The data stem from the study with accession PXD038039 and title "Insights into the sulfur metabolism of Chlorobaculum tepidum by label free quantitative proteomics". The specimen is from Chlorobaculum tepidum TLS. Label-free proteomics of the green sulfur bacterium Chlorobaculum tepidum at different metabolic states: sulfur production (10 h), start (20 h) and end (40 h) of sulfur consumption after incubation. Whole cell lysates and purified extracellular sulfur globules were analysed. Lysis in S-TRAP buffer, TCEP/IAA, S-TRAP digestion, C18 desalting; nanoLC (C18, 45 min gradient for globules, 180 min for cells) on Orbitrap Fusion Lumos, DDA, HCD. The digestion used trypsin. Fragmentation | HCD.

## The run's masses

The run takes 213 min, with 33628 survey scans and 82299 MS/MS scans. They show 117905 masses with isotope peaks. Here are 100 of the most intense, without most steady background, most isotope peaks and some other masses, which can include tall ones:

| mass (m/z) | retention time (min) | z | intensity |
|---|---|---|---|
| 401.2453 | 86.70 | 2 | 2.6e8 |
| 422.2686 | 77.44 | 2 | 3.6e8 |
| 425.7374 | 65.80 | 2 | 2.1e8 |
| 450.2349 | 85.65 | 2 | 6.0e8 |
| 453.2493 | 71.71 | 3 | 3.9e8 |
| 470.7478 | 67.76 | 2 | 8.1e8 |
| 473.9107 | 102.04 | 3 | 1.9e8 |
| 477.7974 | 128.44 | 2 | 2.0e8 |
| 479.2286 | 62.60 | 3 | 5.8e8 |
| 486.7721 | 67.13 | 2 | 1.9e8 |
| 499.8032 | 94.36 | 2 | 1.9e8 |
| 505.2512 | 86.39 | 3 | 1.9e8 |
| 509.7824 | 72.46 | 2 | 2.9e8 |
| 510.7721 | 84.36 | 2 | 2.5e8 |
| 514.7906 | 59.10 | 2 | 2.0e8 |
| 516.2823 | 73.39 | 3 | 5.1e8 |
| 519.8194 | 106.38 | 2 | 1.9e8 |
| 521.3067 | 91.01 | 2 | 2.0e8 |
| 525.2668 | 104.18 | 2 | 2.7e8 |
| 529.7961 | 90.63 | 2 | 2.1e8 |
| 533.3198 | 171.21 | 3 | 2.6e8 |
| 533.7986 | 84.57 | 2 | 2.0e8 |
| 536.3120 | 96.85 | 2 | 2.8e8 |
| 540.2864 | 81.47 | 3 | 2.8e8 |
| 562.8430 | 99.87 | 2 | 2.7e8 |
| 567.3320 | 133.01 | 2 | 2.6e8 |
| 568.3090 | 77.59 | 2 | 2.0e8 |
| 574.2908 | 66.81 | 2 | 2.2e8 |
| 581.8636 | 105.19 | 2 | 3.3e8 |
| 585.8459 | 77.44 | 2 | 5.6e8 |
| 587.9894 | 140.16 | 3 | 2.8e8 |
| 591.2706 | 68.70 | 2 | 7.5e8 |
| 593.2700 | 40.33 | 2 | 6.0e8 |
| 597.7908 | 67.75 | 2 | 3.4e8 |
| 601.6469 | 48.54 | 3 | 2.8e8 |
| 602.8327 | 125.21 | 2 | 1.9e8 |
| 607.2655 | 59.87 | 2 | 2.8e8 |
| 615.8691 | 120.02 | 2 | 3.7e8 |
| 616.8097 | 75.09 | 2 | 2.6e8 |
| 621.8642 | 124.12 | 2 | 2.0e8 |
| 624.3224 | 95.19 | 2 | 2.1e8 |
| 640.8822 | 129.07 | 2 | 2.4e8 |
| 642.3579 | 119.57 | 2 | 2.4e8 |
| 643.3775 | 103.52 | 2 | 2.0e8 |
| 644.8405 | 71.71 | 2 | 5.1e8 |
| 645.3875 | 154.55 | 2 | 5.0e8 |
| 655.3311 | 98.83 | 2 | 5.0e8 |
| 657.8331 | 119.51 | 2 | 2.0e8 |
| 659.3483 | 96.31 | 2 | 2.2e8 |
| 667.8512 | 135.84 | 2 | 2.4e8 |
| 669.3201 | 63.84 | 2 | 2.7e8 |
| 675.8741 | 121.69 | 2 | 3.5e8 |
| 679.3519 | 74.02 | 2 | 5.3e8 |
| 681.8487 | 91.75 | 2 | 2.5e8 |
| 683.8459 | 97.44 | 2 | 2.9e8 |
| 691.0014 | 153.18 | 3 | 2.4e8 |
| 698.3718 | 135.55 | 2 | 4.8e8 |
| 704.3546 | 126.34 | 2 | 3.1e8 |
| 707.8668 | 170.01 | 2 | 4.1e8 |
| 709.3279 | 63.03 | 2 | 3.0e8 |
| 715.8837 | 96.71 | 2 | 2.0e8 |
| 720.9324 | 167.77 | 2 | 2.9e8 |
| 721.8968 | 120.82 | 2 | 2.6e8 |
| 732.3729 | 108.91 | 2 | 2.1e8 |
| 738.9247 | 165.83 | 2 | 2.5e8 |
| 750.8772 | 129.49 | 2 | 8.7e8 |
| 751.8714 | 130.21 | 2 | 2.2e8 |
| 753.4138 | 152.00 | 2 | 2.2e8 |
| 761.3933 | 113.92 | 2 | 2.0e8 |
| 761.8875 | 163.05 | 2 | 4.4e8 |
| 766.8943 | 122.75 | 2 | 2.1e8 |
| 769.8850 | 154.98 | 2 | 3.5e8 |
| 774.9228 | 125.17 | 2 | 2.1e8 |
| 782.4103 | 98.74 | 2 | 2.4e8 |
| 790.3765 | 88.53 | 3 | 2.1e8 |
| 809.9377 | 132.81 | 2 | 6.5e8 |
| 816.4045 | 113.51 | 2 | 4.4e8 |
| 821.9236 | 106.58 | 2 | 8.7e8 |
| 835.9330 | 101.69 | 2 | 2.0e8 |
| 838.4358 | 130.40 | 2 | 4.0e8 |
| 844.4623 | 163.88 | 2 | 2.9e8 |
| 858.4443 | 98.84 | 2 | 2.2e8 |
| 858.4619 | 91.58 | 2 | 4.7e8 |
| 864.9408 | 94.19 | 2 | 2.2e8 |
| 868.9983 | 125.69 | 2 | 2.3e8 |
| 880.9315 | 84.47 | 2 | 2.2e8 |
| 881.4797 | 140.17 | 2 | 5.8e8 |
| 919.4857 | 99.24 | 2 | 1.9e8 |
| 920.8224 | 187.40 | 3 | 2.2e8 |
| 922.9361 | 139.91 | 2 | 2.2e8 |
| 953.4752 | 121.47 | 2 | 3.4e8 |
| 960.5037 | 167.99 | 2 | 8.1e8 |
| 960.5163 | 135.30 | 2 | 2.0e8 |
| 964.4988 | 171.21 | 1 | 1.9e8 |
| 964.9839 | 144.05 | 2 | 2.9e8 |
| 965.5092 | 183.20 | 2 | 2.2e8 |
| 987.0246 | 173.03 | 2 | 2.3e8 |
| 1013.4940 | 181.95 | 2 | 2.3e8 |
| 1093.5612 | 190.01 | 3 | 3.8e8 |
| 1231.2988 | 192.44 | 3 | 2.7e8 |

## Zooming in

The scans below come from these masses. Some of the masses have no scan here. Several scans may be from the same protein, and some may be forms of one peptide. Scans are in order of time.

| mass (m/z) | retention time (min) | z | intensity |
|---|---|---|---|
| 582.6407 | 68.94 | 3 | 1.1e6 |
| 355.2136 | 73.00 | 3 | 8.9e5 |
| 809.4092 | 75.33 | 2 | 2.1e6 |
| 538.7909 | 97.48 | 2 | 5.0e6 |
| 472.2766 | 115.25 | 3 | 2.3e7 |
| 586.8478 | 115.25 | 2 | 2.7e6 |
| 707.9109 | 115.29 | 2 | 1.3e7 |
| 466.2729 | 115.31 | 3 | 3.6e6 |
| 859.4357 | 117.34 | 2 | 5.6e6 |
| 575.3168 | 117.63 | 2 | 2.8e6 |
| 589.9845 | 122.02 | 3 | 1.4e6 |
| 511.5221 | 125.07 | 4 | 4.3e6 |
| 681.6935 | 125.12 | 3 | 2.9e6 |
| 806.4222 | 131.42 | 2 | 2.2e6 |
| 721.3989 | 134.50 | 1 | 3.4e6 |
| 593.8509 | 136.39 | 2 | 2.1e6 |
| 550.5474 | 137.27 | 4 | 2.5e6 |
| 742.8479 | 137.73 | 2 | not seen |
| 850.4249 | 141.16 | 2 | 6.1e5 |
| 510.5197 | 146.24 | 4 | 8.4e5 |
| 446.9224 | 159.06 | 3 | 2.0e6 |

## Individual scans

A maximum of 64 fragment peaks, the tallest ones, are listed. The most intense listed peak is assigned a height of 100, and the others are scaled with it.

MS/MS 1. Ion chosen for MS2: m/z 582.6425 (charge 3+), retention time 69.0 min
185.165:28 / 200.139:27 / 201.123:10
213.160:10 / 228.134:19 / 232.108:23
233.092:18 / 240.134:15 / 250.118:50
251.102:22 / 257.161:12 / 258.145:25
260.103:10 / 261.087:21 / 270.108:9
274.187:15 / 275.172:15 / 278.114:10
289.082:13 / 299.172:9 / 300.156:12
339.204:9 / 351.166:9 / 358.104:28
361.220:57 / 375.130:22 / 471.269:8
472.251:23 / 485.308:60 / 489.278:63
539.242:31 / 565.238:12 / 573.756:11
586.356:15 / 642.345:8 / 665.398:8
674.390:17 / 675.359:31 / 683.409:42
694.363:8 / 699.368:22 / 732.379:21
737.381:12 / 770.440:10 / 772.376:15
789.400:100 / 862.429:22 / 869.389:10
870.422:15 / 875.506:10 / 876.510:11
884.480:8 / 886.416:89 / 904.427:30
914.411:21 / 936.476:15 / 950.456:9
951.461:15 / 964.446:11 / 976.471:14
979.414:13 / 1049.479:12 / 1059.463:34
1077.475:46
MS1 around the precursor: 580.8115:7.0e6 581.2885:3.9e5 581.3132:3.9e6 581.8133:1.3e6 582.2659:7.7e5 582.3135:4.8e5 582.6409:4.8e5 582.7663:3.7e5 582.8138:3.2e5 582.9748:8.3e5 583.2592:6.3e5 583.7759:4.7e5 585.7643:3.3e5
Assigned peaks:
275.172: y2 +QK
485.308: y4 +PI
586.356: y5 +T
683.409: y6 +P
770.440: y7 +S
884.480: y8 +N
200.139: b2 +KA
642.345: b6
699.368: b7 +G
862.429: b8 +Y
976.471: b9 +N
257.161: y2-H2O
258.145: y2-NH3
665.398: y6-H2O
Peptide: KALAEEGYNSPTPIQK
ID confidence: high, 99%
Other candidates: n/a

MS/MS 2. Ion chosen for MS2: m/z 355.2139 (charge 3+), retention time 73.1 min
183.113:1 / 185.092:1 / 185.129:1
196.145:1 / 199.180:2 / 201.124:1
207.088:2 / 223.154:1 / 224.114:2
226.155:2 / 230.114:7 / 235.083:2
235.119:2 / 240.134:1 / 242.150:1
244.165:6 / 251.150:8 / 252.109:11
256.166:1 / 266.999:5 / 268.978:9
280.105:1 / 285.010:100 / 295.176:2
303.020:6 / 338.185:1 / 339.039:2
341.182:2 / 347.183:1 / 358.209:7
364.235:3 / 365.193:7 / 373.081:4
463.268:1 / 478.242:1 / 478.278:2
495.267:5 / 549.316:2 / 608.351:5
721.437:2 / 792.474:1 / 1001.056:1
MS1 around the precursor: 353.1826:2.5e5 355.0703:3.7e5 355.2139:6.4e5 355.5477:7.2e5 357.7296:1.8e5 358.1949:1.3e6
Assigned peaks:
244.165: y2 +PK
358.209: y3 +N
495.267: y4 +H
608.351: y5 +L
721.437: y6 +I
792.474: y7 +A
201.124: b2 +LS
226.155: y2-H2O
341.182: y3-NH3
478.242: y4-NH3
183.113: b2-H2O
Peptide: LSAAILHNPK
ID confidence: fairly high, 90%
Other candidates: n/a

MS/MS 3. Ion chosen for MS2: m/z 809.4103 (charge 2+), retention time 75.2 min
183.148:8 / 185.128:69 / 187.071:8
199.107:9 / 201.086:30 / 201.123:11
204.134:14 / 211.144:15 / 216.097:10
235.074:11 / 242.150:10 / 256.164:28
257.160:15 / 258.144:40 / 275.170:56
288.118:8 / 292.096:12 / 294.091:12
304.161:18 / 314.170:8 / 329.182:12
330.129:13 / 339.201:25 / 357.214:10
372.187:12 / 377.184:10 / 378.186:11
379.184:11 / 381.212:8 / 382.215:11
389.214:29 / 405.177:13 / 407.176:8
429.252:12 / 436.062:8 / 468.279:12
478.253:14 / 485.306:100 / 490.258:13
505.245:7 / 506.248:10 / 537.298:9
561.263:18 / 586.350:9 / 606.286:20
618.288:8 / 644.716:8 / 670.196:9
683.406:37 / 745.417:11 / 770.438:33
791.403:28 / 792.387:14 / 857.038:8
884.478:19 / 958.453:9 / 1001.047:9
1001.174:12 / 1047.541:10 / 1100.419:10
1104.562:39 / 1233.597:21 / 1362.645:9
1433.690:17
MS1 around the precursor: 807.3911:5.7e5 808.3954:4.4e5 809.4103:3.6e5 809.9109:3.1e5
Against scan 1, the neutral mass is about 128.10 Da lighter. The peaks in common include scan 1's y2, y4, y5, y6, y7 and y8.
Assigned peaks:
275.170: y2 +QK
485.306: y4 +PI
586.350: y5 +T
683.406: y6 +P
770.438: y7 +S
884.478: y8 +N
1047.541: y9 +Y
1104.562: y10 +G
1233.597: y11 +E
1362.645: y12 +E
1433.690: y13 +A
185.128: b2 +AL
256.164: b3 +A
257.160: y2-H2O
258.144: y2-NH3
468.279: y4-NH3
183.148: internal-PI-CO
187.071: internal-EG
199.107: internal-PT
201.086: internal-AE
211.144: internal-PI
242.150: internal-IQ
314.170: internal-LAE
330.129: internal-AEE
339.201: internal-PIQ
537.298: internal-PTPIQ
Peptide: ALAEEGYNSPTPIQK
ID confidence: high, 99%
Other candidates: n/a

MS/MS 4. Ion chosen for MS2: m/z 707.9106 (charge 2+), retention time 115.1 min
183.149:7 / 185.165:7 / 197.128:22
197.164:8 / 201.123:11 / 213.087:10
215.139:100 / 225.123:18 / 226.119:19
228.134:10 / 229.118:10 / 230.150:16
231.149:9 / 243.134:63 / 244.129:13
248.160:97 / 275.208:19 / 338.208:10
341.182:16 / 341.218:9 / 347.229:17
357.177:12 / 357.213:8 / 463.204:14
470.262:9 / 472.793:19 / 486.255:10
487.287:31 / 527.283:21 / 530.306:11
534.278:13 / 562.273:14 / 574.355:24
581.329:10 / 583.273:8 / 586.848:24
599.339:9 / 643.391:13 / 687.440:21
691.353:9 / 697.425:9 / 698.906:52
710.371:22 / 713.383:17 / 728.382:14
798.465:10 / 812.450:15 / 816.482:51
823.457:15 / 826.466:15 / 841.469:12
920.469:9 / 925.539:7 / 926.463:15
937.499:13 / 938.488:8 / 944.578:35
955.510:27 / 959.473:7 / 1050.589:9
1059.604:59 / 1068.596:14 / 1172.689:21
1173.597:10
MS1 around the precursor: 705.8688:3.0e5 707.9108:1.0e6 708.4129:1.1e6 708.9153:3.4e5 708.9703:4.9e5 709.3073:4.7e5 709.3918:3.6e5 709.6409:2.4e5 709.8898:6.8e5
Assigned peaks:
248.160: y2 +TK
347.229: y3 +V
574.355: y5 +NL
687.440: y6 +I
816.482: y7 +E
944.578: y8 +K
472.793: y8(2+)
1059.604: y9 +D
530.306: y9(2+)
1172.689: y10 +L
586.848: y10(2+)
643.391: y11(2+) +L
243.134: b2 +EL
599.339: b5 +LDK
728.382: b6 +E
841.469: b7 +I
955.510: b8 +N
1068.596: b9 +L
230.150: y2-H2O
798.465: y7-H2O
225.123: b2-H2O
338.208: b3-H2O
581.329: b5-H2O
710.371: b6-H2O
823.457: b7-H2O
937.499: b8-H2O
938.488: b8-NH3
1050.589: b9-H2O
215.139: a2
698.906: precursor-H2O(2+)
201.123: internal-VT
228.134: internal-IN
229.118: internal-LD
244.129: internal-DK
341.218: internal-INL
357.177: internal-EIN
357.213: internal-LDK
470.262: internal-EINL
486.255: internal-LDKE
Peptide: ELLDKEINLVTK
ID confidence: high, 99%
Other candidates: n/a

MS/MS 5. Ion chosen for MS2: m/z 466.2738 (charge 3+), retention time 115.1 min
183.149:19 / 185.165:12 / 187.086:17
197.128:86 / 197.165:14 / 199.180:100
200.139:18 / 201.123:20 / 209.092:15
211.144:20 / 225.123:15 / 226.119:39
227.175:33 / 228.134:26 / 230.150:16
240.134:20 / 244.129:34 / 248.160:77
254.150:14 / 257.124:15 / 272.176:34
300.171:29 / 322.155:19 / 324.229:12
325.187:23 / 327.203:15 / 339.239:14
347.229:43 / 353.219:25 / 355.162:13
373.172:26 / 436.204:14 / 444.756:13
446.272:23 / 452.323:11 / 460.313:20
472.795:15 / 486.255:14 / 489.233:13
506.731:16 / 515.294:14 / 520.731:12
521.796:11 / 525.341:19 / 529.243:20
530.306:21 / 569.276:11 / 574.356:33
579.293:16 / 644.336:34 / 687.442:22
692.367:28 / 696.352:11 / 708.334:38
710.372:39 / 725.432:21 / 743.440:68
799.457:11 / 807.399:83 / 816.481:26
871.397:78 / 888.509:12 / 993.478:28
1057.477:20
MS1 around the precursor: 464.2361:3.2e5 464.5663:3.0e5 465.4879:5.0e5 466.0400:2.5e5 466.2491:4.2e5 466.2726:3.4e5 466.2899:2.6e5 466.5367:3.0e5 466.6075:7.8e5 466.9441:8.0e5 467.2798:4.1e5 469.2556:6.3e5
Compared with scan 4, the neutral mass is about 18.01 Da lighter. Shared peaks include that scan's y2, y3, y5, y6, y7, y8(2+) and y9(2+). Shifted by that mass: scan 4's b2 to 225.123, b6 to 710.372.
Assigned peaks:
248.160: y2 +TK
347.229: y3 +V
460.313: y4 +L
574.356: y5 +N
687.442: y6 +I
816.481: y7 +E
472.795: y8(2+) +K
530.306: y9(2+) +D
225.123: b2 +[-18.0106]-EL
710.372: b6
230.150: y2-H2O
799.457: y7-NH3
521.796: y9-NH3(2+)
692.367: b6-H2O
197.128: a2
327.203: internal-NLV
355.162: internal-DKE-H2O
373.172: internal-DKE
486.255: internal-LDKE
Peptide: [-18.0106]-ELLDKEINLVTK
ID confidence: medium, 70%
Other candidates: n/a

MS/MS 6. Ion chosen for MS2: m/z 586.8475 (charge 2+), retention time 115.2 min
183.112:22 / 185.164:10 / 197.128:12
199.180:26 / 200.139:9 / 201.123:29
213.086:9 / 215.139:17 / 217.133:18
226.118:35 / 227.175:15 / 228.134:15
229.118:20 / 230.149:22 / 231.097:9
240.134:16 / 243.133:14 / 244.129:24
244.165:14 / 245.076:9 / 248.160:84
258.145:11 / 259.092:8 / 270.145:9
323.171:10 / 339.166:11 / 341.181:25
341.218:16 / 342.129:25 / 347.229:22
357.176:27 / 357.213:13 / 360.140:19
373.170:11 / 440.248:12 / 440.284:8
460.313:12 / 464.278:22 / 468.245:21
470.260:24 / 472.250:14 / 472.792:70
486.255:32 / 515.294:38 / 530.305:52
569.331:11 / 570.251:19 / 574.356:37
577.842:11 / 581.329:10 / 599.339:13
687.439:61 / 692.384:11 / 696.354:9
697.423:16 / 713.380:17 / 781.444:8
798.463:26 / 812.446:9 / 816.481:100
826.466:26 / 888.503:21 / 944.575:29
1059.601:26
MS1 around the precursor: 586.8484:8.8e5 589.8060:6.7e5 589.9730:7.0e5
Compared with scan 4, the neutral mass is about 242.13 Da lighter. Shared peaks include that scan's y3, y5, y6, y7, y8, y8(2+), y9 and y9(2+). Moved by the same mass: that scan's b5 to 357.213 (b3 here), b6 to 486.255 (b4 here), b7 to 599.339 (b5 here), b8 to 713.380 (b6 here), b9 to 826.466 (b7 here).
Assigned peaks:
248.160: y2 +TK
347.229: y3 +V
460.313: y4 +L
574.356: y5 +N
687.439: y6 +I
816.481: y7 +E
944.575: y8 +K
472.792: y8(2+)
1059.601: y9 +D
530.305: y9(2+)
229.118: b2 +LD
357.213: b3 +K
486.255: b4 +E
599.339: b5 +I
713.380: b6 +N
826.466: b7 +L
230.149: y2-H2O
798.463: y7-H2O
464.278: y8-NH3(2+)
468.245: b4-H2O
581.329: b5-H2O
696.354: b6-NH3
201.123: a2
577.842: precursor-H2O(2+)
200.139: internal-IN-CO
215.139: internal-EI-CO
228.134: internal-IN
240.134: internal-KE-H2O
243.133: internal-EI
244.129: internal-DK
258.145: internal-KE
339.166: internal-EIN-H2O
341.218: internal-INL
357.176: internal-EIN
373.170: internal-DKE
440.284: internal-INLV
470.260: internal-EINL
Peptide: LDKEINLVTK
ID confidence: high, 99%
Other candidates: n/a

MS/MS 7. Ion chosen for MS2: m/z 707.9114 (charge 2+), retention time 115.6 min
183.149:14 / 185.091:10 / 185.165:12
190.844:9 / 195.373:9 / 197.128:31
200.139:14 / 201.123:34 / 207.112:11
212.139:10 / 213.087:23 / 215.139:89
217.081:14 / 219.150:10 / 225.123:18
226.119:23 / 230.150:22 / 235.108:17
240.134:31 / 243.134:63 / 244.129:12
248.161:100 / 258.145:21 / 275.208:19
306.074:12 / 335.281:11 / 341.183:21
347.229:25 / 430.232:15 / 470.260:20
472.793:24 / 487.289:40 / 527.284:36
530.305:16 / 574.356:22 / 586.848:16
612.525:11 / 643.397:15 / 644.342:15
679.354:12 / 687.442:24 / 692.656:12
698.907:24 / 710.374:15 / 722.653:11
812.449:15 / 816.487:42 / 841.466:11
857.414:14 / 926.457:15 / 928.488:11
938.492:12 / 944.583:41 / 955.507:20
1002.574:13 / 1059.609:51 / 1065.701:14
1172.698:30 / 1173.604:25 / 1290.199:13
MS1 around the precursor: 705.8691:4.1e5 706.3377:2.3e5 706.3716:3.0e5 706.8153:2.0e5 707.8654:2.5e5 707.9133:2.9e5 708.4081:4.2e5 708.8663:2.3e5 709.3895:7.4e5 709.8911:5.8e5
The same precursor as scan 4. Shared peaks include that scan's y6, y7, y8, y8(2+), y9, y9(2+), y10 and y10(2+).
Assigned peaks:
248.161: y2 +TK
347.229: y3 +V
574.356: y5 +NL
687.442: y6 +I
816.487: y7 +E
944.583: y8 +K
472.793: y8(2+)
1059.609: y9 +D
530.305: y9(2+)
1172.698: y10 +L
586.848: y10(2+)
243.134: b2 +EL
841.466: b7
955.507: b8 +N
230.150: y2-H2O
225.123: b2-H2O
710.374: b6-H2O
938.492: b8-NH3
215.139: a2
698.907: precursor-H2O(2+)
201.123: internal-VT
240.134: internal-KE-H2O
244.129: internal-DK
258.145: internal-KE
470.260: internal-EINL
Peptide: ELLDKEINLVTK
ID confidence: high, 99%
Other candidates: n/a

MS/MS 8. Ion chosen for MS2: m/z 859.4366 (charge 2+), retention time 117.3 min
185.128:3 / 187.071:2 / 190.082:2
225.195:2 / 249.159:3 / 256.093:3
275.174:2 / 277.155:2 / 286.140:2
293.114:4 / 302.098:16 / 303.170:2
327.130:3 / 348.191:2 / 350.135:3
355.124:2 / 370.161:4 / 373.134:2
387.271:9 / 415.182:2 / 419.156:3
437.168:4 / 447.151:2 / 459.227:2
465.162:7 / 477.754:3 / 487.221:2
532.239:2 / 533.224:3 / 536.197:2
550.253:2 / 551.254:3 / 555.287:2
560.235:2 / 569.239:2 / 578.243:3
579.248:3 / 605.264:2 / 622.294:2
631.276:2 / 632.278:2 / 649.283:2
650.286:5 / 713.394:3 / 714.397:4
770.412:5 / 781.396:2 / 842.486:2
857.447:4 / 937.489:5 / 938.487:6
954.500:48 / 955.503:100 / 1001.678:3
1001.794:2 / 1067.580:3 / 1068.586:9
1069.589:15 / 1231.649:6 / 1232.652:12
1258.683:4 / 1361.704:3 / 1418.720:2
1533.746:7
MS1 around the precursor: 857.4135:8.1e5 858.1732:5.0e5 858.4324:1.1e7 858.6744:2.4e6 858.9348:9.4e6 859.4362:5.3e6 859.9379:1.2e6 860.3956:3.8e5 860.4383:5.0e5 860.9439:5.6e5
Assigned peaks: none made
Peptide: no reliable match

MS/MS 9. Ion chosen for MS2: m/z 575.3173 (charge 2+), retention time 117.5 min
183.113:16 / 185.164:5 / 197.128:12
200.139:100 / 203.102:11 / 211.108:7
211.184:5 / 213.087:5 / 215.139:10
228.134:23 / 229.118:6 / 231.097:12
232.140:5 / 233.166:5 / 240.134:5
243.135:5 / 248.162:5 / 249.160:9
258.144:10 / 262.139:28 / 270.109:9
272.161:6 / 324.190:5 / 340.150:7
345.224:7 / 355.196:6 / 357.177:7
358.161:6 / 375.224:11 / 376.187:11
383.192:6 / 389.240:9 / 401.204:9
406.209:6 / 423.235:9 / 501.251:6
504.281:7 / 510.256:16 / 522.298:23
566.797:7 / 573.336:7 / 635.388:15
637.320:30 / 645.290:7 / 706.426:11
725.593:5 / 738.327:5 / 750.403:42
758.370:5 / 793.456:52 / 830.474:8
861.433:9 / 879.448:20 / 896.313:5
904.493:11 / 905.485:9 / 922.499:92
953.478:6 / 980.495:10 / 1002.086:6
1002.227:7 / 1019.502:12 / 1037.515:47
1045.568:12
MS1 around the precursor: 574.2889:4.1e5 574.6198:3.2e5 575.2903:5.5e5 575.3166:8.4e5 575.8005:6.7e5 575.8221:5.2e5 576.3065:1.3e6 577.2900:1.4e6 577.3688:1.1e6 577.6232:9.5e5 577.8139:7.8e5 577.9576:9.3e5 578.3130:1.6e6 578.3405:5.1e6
Assigned peaks:
423.235: y3 +FTR
522.298: y4 +V
635.388: y5 +L
706.426: y6 +A
793.456: y7 +S
922.499: y8 +E
228.134: b2 +NI
357.177: b3 +E
406.209: y3-NH3
904.493: y8-H2O
211.108: b2-NH3
340.150: b3-NH3
200.139: a2
215.139: internal-IE-CO
243.135: internal-IE
272.161: internal-SAL
401.204: internal-IESA
Peptide: NIESALVFTR
ID confidence: high, 99%
Other candidates: n/a

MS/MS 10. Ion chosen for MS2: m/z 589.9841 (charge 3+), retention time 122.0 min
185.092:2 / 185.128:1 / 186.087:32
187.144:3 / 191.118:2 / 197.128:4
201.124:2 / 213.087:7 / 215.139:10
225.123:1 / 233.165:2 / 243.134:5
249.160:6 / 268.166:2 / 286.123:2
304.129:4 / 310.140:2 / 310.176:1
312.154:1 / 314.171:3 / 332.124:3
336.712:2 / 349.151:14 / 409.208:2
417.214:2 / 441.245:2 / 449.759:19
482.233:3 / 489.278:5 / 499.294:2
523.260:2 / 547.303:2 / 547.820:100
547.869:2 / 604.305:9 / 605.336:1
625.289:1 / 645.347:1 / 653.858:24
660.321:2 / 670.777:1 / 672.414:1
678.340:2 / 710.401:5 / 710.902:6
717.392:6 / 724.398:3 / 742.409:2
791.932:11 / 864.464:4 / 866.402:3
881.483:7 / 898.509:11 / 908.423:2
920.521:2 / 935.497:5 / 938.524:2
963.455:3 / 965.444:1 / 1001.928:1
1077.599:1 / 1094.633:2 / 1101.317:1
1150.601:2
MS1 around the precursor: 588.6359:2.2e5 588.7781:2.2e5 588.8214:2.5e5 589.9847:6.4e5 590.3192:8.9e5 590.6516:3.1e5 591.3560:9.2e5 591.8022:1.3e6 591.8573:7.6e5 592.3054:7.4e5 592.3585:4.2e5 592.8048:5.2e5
Assigned peaks:
672.414: y5
336.712: y5(2+)
898.509: y7 +PE
449.759: y7(2+)
499.294: y8(2+) +V
1094.633: y9 +P
547.820: y9(2+)
605.336: y10(2+) +D
653.858: y11(2+) +P
710.401: y12(2+) +L
791.932: y13(2+) +Y
186.087: b2 +GQ
349.151: b3 +Y
881.483: y7-NH3
441.245: y7-NH3(2+)
1077.599: y9-NH3
645.347: y11-NH3(2+)
332.124: b3-NH3
185.092: internal-PD-CO
197.128: internal-PV
213.087: internal-PD
310.140: internal-PDP
312.154: internal-DPV
409.208: internal-PDPV
724.398: internal-PEEVLR
710.902: y12(2+) isotope
Peptide: GQYLPDPVPEEVLRR
ID confidence: high, 99%
Other candidates: n/a
Probably mixed in: ITPGMMMGALR, charge 2, m/z 589.30; its peaks: b2 215.139, y5 547.303, y6 678.340, y8 866.402, y9 963.455

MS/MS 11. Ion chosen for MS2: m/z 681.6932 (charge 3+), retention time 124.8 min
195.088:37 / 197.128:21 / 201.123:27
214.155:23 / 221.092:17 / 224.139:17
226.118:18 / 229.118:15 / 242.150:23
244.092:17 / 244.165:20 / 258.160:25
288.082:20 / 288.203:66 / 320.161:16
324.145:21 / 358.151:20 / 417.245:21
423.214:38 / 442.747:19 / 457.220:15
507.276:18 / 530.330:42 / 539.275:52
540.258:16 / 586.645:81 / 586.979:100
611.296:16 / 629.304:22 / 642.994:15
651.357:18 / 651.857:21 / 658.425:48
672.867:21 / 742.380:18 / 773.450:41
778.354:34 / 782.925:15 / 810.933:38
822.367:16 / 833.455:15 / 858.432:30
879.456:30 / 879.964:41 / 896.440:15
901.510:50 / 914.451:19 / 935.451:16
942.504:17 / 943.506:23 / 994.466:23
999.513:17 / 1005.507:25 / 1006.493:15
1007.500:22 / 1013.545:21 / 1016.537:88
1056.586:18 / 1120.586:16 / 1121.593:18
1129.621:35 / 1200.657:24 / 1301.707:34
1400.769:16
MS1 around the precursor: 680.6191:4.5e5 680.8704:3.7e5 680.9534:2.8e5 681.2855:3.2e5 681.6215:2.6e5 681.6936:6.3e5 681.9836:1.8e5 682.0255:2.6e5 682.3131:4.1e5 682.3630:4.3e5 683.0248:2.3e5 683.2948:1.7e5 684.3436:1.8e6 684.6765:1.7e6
Assigned peaks:
288.203: y2 +LR
417.245: y3 +E
530.330: y4 +I
658.425: y5 +K
773.450: y6 +D
901.510: y7 +Q
1016.537: y8 +D
1129.621: y9 +I
1200.657: y10 +A
1301.707: y11 +T
651.357: y11(2+)
1400.769: y12 +V
810.933: y14(2+) +GY
879.456: y15(2+) +H
586.645: y15(3+)
423.214: b3 +VWH
914.451: b8
442.747: y7-NH3(2+)
999.513: y8-NH3
896.440: b8-H2O
258.160: a2
195.088: internal-HG
201.123: internal-VT
221.092: internal-GY
229.118: internal-ID
244.092: internal-DQ
320.161: internal-GYV
324.145: internal-WH
358.151: internal-HGY
457.220: internal-HGYV
586.979: y15(3+) isotope
651.857: y11(2+) isotope
879.964: y15(2+) isotope
Peptide: VWHGYVTAIDQDKIELR
ID confidence: high, 99%
Other candidates: n/a

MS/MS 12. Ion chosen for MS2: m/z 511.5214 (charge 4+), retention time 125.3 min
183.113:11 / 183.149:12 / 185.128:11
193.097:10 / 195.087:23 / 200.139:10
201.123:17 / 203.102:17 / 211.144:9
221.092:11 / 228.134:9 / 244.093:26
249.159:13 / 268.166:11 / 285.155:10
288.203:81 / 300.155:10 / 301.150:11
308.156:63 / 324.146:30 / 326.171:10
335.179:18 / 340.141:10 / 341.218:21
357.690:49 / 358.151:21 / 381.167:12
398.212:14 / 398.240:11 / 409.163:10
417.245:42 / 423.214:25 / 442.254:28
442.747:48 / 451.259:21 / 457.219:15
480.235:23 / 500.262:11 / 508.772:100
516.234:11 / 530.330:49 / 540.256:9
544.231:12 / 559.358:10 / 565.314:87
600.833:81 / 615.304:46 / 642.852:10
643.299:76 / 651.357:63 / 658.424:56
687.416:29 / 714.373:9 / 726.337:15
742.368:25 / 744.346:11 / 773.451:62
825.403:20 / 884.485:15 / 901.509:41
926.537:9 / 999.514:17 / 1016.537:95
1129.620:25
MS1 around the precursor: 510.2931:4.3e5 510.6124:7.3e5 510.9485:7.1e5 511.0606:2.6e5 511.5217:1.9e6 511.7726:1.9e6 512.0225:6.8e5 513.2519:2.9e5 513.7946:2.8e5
The same neutral mass as scan 11, in a different charge state. The peaks in common include scan 11's y3, y4, y5, y6, y7, y8, y9 and y11(2+).
Assigned peaks:
288.203: y2 +LR
417.245: y3 +E
530.330: y4 +I
658.424: y5 +K
773.451: y6 +D
901.509: y7 +Q
451.259: y7(2+)
1016.537: y8 +D
508.772: y8(2+)
1129.620: y9 +I
565.314: y9(2+)
600.833: y10(2+) +A
651.357: y11(2+) +T
423.214: b3 +VWH
480.235: b4 +G
643.299: b5 +Y
742.368: b6 +V
884.485: y7-NH3
442.254: y7-H2O(2+)
442.747: y7-NH3(2+)
999.514: y8-NH3
500.262: y8-NH3(2+)
203.102: b3-H2O(2+)
825.403: b7-H2O
615.304: a5
714.373: a6
183.113: internal-VT-H2O
185.128: internal-AI
193.097: internal-GY-CO
195.087: internal-HG
201.123: internal-VT
221.092: internal-GY
244.093: internal-DQ
300.155: internal-AID
324.146: internal-WH
358.151: internal-HGY
381.167: internal-WHG
457.219: internal-HGYV
544.231: internal-WHGY
Peptide: VWHGYVTAIDQDKIELR
ID confidence: high, 99%
Other candidates: n/a

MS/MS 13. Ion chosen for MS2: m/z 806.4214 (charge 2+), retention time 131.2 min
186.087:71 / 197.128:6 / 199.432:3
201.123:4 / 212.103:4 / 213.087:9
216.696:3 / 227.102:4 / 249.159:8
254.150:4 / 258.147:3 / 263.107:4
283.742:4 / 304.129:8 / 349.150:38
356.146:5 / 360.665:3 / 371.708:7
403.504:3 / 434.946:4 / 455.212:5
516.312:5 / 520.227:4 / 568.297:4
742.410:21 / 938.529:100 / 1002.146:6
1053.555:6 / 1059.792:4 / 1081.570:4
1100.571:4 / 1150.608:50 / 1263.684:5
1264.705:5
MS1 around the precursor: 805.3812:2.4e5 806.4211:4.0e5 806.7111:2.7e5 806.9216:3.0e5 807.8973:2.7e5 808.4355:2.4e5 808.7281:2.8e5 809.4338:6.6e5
Against scan 10, this peptide measures about 156.10 Da lighter. Shared peaks include scan 10's b2 and b3. Moved by the same mass: scan 10's y5 to 516.312 (y4 here), y7 to 742.410 (y6 here), y9 to 938.529 (y8 here).
Assigned peaks:
516.312: y4
742.410: y6 +PE
938.529: y8 +PV
1053.555: y9 +D
1150.608: y10 +P
1263.684: y11 +L
186.087: b2 +GQ
349.150: b3 +Y
197.128: internal-PV
213.087: internal-PD
227.102: internal-PE
356.146: internal-PEE
455.212: internal-VPEE
568.297: internal-PEEVL
Peptide: GQYLPDPVPEEVLR
ID confidence: high, 99%
Other candidates: n/a

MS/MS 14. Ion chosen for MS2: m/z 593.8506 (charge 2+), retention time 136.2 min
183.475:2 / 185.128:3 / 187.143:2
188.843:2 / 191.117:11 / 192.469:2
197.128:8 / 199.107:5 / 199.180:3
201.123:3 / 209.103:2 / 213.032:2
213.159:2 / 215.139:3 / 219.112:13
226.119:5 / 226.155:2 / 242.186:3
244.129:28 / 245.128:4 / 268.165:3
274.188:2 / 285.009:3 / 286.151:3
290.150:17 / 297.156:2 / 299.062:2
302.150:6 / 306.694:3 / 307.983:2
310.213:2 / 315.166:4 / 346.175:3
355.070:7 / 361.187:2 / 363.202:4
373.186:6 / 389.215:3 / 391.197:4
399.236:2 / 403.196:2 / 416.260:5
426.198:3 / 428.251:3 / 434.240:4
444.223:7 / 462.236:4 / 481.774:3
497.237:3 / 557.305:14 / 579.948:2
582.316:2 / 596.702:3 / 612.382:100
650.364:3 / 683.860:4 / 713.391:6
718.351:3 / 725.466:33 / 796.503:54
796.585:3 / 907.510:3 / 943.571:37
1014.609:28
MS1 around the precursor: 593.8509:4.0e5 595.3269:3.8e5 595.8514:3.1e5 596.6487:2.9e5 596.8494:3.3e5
Assigned peaks:
416.260: y3 +LQR
612.382: y5 +PV
306.694: y5(2+)
725.466: y6 +L
796.503: y7 +A
943.571: y8 +F
1014.609: y9 +A
244.129: b3 +TAA
391.197: b4 +F
462.236: b5 +A
286.151: y2-NH3
399.236: y3-NH3
226.119: b3-H2O
373.186: b4-H2O
444.223: b5-H2O
557.305: b6-H2O
363.202: a4
434.240: a5
185.128: internal-AL
191.117: internal-AF-CO
197.128: internal-PV
213.159: internal-VL
219.112: internal-AF
290.150: internal-AAF
310.213: internal-LPV
361.187: internal-AAFA
Peptide: TAAFALPVLQR
ID confidence: high, 99%
Other candidates: n/a

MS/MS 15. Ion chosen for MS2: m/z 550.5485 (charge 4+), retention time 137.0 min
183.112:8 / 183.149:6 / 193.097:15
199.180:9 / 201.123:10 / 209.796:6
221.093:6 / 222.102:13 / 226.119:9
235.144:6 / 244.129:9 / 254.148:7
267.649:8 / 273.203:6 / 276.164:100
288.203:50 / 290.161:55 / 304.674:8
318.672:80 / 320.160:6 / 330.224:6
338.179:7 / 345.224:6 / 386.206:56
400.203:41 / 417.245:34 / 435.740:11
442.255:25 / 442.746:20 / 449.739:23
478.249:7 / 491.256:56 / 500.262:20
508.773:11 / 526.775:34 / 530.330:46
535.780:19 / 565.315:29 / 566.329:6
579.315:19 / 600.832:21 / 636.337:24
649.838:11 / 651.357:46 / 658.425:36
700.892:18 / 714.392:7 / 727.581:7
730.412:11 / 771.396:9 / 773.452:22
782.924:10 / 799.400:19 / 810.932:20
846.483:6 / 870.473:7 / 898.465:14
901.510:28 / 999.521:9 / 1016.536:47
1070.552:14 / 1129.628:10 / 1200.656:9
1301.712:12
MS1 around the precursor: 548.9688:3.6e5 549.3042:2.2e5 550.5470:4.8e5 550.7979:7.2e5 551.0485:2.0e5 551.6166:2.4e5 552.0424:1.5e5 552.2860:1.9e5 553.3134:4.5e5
Against scan 11, the neutral mass is about 156.11 Da heavier. Shared peaks include scan 11's y6, y7, y8, y9, y10, y11, y11(2+) and y14(2+). Moved by the same mass: scan 11's b3 to 579.315 (b4 here), b8 to 1070.552 (b9 here).
Assigned peaks:
288.203: y2 +LR
417.245: y3 +E
530.330: y4 +I
658.425: y5 +K
773.452: y6 +D
901.510: y7 +Q
1016.536: y8 +D
508.773: y8(2+)
1129.628: y9 +I
565.315: y9(2+)
1200.656: y10 +A
600.832: y10(2+)
1301.712: y11 +T
651.357: y11(2+)
700.892: y12(2+) +V
810.932: y14(2+) +GY
442.255: b3 +RVW
579.315: b4 +H
290.161: b4(2+)
636.337: b5 +G
318.672: b5(2+)
799.400: b6 +Y
400.203: b6(2+)
898.465: b7 +V
449.739: b7(2+)
999.521: b8 +T
500.262: b8(2+)
1070.552: b9 +A
535.780: b9(2+)
649.838: b11(2+) +ID
442.746: y7-NH3(2+)
491.256: b8-H2O(2+)
526.775: b9-H2O(2+)
870.473: a7
183.112: internal-VT-H2O
193.097: internal-GY-CO
201.123: internal-VT
221.093: internal-GY
244.129: internal-DK
320.160: internal-GYV
Peptide: RVWHGYVTAIDQDKIELR
ID confidence: high, 99%
Other candidates: n/a

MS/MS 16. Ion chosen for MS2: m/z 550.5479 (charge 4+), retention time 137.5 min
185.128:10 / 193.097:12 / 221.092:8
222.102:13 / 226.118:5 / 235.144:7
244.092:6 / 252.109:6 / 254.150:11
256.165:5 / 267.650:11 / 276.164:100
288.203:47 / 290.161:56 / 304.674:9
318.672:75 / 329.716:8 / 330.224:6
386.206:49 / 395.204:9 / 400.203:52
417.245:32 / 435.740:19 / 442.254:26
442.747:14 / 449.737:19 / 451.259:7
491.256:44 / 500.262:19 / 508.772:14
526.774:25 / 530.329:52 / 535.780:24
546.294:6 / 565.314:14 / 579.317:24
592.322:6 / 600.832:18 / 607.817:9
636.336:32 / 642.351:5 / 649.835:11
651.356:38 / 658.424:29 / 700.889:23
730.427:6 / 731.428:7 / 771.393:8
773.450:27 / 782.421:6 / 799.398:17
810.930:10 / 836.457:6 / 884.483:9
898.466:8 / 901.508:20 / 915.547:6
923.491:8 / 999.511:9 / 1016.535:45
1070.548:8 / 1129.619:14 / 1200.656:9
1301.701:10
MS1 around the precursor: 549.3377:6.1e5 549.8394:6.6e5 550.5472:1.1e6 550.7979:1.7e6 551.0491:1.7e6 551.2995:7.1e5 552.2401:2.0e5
Same precursor as scan 15. Shared peaks include scan 15's y9, y9(2+), y10, y10(2+), y11, y11(2+), y12(2+) and y14(2+).
Assigned peaks:
288.203: y2 +LR
417.245: y3 +E
530.329: y4 +I
658.424: y5 +K
329.716: y5(2+)
773.450: y6 +D
901.508: y7 +Q
451.259: y7(2+)
1016.535: y8 +D
508.772: y8(2+)
1129.619: y9 +I
565.314: y9(2+)
1200.656: y10 +A
600.832: y10(2+)
1301.701: y11 +T
651.356: y11(2+)
700.889: y12(2+) +V
782.421: y13(2+) +Y
810.930: y14(2+) +G
442.254: b3 +RVW
579.317: b4 +H
290.161: b4(2+)
636.336: b5 +G
318.672: b5(2+)
799.398: b6 +Y
400.203: b6(2+)
898.466: b7 +V
449.737: b7(2+)
999.511: b8 +T
500.262: b8(2+)
1070.548: b9 +A
535.780: b9(2+)
592.322: b10(2+) +I
649.835: b11(2+) +D
884.483: y7-NH3
442.747: y7-NH3(2+)
642.351: y11-H2O(2+)
491.256: b8-H2O(2+)
526.774: b9-H2O(2+)
546.294: precursor-NH3(4+)
185.128: internal-AI
193.097: internal-GY-CO
221.092: internal-GY
244.092: internal-DQ
Peptide: RVWHGYVTAIDQDKIELR
ID confidence: high, 99%
Other candidates: n/a

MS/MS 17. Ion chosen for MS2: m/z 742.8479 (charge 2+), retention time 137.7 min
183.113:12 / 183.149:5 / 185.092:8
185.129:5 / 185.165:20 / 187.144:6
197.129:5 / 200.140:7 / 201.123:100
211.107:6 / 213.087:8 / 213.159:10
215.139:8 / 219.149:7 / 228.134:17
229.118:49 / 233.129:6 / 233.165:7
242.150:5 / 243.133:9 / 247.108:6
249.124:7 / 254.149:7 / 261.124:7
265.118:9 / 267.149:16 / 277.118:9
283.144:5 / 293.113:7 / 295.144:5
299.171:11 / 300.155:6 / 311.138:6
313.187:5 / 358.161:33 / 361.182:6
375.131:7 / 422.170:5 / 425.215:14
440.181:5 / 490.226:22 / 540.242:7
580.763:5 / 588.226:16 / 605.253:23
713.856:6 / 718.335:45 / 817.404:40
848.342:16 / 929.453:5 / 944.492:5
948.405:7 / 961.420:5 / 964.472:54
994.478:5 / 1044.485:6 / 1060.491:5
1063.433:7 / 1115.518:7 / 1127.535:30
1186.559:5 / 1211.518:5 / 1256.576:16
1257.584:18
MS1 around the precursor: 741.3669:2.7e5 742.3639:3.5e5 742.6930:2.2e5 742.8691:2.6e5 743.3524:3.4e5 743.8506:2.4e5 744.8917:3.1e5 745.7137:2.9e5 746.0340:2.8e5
Assigned peaks:
361.182: y3 +ADR
490.226: y4 +E
605.253: y5 +D
718.335: y6 +L
817.404: y7 +V
964.472: y8 +F
1127.535: y9 +Y
1256.576: y10 +E
229.118: b2 +DI
358.161: b3 +E
588.226: y5-NH3
211.107: b2-H2O
201.123: a2
185.165: internal-VL-CO
213.159: internal-VL
215.139: internal-IE-CO
243.133: internal-IE
265.118: internal-EY-CO
283.144: internal-YF-CO
293.113: internal-EY
311.138: internal-YF
422.170: internal-EYF-H2O
440.181: internal-EYF
1257.584: y10 isotope
Peptide: DIEYFVLDEADR
ID confidence: high, 99%
Other candidates: n/a

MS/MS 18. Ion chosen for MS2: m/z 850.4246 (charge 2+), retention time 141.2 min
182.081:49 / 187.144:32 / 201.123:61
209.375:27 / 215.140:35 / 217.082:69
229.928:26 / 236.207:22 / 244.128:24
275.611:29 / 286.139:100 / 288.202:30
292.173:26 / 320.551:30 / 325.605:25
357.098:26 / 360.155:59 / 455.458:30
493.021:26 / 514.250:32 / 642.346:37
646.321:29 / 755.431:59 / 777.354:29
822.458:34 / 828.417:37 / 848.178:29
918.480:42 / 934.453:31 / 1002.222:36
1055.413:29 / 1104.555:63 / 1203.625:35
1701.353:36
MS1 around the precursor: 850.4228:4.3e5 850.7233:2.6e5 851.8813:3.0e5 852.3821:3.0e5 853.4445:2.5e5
Assigned peaks:
182.081: y1 +Y
286.139: b3 +VAD
514.250: b5 +ID
642.346: b6 +K
755.431: b7 +I
1104.555: b10 +YGE
1203.625: b11 +V
Peptide: VADIDKIYGEVVTDY
ID confidence: high, 99%
Other candidates: n/a

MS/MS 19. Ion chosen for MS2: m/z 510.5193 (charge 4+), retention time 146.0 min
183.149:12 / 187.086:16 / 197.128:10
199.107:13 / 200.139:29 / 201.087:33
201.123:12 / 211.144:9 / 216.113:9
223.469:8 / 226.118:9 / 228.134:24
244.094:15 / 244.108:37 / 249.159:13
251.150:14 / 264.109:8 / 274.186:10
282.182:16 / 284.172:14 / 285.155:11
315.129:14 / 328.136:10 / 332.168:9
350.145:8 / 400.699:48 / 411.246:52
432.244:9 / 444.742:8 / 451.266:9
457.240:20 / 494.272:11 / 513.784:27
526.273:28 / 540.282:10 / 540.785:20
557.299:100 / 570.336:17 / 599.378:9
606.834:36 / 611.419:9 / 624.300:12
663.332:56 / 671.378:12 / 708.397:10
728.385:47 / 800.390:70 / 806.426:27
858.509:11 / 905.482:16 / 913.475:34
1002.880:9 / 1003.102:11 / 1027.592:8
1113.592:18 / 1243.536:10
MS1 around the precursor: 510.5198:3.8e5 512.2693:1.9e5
Assigned peaks:
274.186: y2 +VR
411.246: y3 +H
526.273: y4 +D
663.332: y5 +H
332.168: y5(2+)
800.390: y6 +H
400.699: y6(2+)
913.475: y7 +I
457.240: y7(2+)
513.784: y8(2+) +I
1113.592: y9 +S
557.299: y9(2+)
606.834: y10(2+) +V
728.385: y12(2+) +GW
806.426: y14(2+) +GV
201.087: b2 +AE
315.129: b3 +N
624.300: b7-NH3
200.139: internal-NL-CO
201.123: internal-SI
216.113: internal-GW-CO
228.134: internal-NL
244.094: internal-EN
244.108: internal-GW
251.150: internal-IH
285.155: internal-NLG
451.266: internal-SIIH
Peptide: AENLGVGWVSIIHHDHVR
ID confidence: high, 99%
Other candidates: n/a

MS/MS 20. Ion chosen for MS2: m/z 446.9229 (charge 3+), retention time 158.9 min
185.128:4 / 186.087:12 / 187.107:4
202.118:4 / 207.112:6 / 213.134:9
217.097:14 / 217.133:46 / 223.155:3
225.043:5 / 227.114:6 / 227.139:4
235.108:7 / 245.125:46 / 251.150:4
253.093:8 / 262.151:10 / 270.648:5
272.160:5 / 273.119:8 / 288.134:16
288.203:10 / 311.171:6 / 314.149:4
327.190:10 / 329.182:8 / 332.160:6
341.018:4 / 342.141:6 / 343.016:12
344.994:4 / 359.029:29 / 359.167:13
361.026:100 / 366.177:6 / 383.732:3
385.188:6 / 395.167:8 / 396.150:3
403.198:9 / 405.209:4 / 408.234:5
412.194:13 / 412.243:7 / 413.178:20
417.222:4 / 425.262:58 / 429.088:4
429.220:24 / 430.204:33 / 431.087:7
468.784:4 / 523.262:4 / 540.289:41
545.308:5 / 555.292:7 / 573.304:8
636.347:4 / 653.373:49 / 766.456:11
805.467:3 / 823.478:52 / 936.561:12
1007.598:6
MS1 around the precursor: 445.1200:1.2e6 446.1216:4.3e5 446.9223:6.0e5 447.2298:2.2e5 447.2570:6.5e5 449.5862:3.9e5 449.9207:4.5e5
Assigned peaks:
288.203: y2 +LR
425.262: y3 +H
213.134: y3(2+)
540.289: y4 +D
270.648: y4(2+)
653.373: y5 +I
327.190: y5(2+)
766.456: y6 +I
383.732: y6(2+)
823.478: y7 +G
412.243: y7(2+)
936.561: y8 +L
468.784: y8(2+)
1007.598: y9 +A
332.160: b3 +PFS
403.198: b4 +A
573.304: b6 +LG
408.234: y3-NH3
523.262: y4-NH3
636.347: y5-NH3
805.467: y7-H2O
314.149: b3-H2O
385.188: b4-H2O
555.292: b6-H2O
217.133: a2
545.308: a6
185.128: internal-AL
207.112: internal-FS-CO
217.097: internal-FS-H2O
223.155: internal-HL-CO
235.108: internal-FS
251.150: internal-HL
253.093: internal-DH
272.160: internal-SAL
329.182: internal-SALG
366.177: internal-IDH
Peptide: PFSALGIIDHLR
ID confidence: high, 99%
Other candidates: n/a

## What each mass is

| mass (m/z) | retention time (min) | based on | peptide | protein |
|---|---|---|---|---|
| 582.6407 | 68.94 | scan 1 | KALAEEGYNSPTPIQK | deaD-2 |
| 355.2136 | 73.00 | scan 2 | LSAAILHNPK | deaD-2 |
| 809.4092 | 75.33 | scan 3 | ALAEEGYNSPTPIQK | deaD-2 |
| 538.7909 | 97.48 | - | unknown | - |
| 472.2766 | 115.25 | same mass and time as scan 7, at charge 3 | ELLDKEINLVTK | Uncharacterized protein (Q8KCH6) |
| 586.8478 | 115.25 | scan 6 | LDKEINLVTK | Uncharacterized protein (Q8KCH6) |
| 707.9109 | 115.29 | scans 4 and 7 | ELLDKEINLVTK | Uncharacterized protein (Q8KCH6) |
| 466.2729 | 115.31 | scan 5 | [-18.0106]-ELLDKEINLVTK (uncertain) | Uncharacterized protein (Q8KCH6), if the peptide is right |
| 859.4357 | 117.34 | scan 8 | unknown | - |
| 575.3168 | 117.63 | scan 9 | NIESALVFTR | deaD-2 |
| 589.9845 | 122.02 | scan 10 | GQYLPDPVPEEVLRR | 5,6-dimethylbenzimidazole synthase (Q8KDV7) |
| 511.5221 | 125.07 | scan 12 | VWHGYVTAIDQDKIELR | Uncharacterized protein (Q8KCH6) |
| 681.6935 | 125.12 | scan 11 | VWHGYVTAIDQDKIELR | Uncharacterized protein (Q8KCH6) |
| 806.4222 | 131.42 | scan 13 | GQYLPDPVPEEVLR | 5,6-dimethylbenzimidazole synthase (Q8KDV7) |
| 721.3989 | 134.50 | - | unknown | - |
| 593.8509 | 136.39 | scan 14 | TAAFALPVLQR | deaD-2 |
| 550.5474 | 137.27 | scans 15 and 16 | RVWHGYVTAIDQDKIELR | Uncharacterized protein (Q8KCH6) |
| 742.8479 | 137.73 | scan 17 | DIEYFVLDEADR | deaD-2 |
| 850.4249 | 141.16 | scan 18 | VADIDKIYGEVVTDY | Uncharacterized protein (Q8KCH6) |
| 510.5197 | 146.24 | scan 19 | AENLGVGWVSIIHHDHVR | 5,6-dimethylbenzimidazole synthase (Q8KDV7) |
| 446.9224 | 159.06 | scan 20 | PFSALGIIDHLR | deaD-2 |

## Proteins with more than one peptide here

- Scans 1, 2, 3, 9, 14, 17 and 20: 7 peptides of DEAD-box ATP-dependent RNA helicase RhpA (deaD-2, Q8KDL3). These scans cover residues 2-29, 52-62, 148-159, 196-205 and 243-252 of its 414 residues.
- Scans 4, 6, 7, 11, 12, 15, 16 and 18: 5 peptides of Uncharacterized protein (CT1445, Q8KCH6). These scans cover residues 18-29, 32-49 and 60-74 of its 74 residues. Scan 5 may belong here too.
- Scans 10, 13 and 19: 3 peptides of 5,6-dimethylbenzimidazole synthase (CT0937, Q8KDV7). These scans cover residues 23-37 and 146-163 of its 212 residues.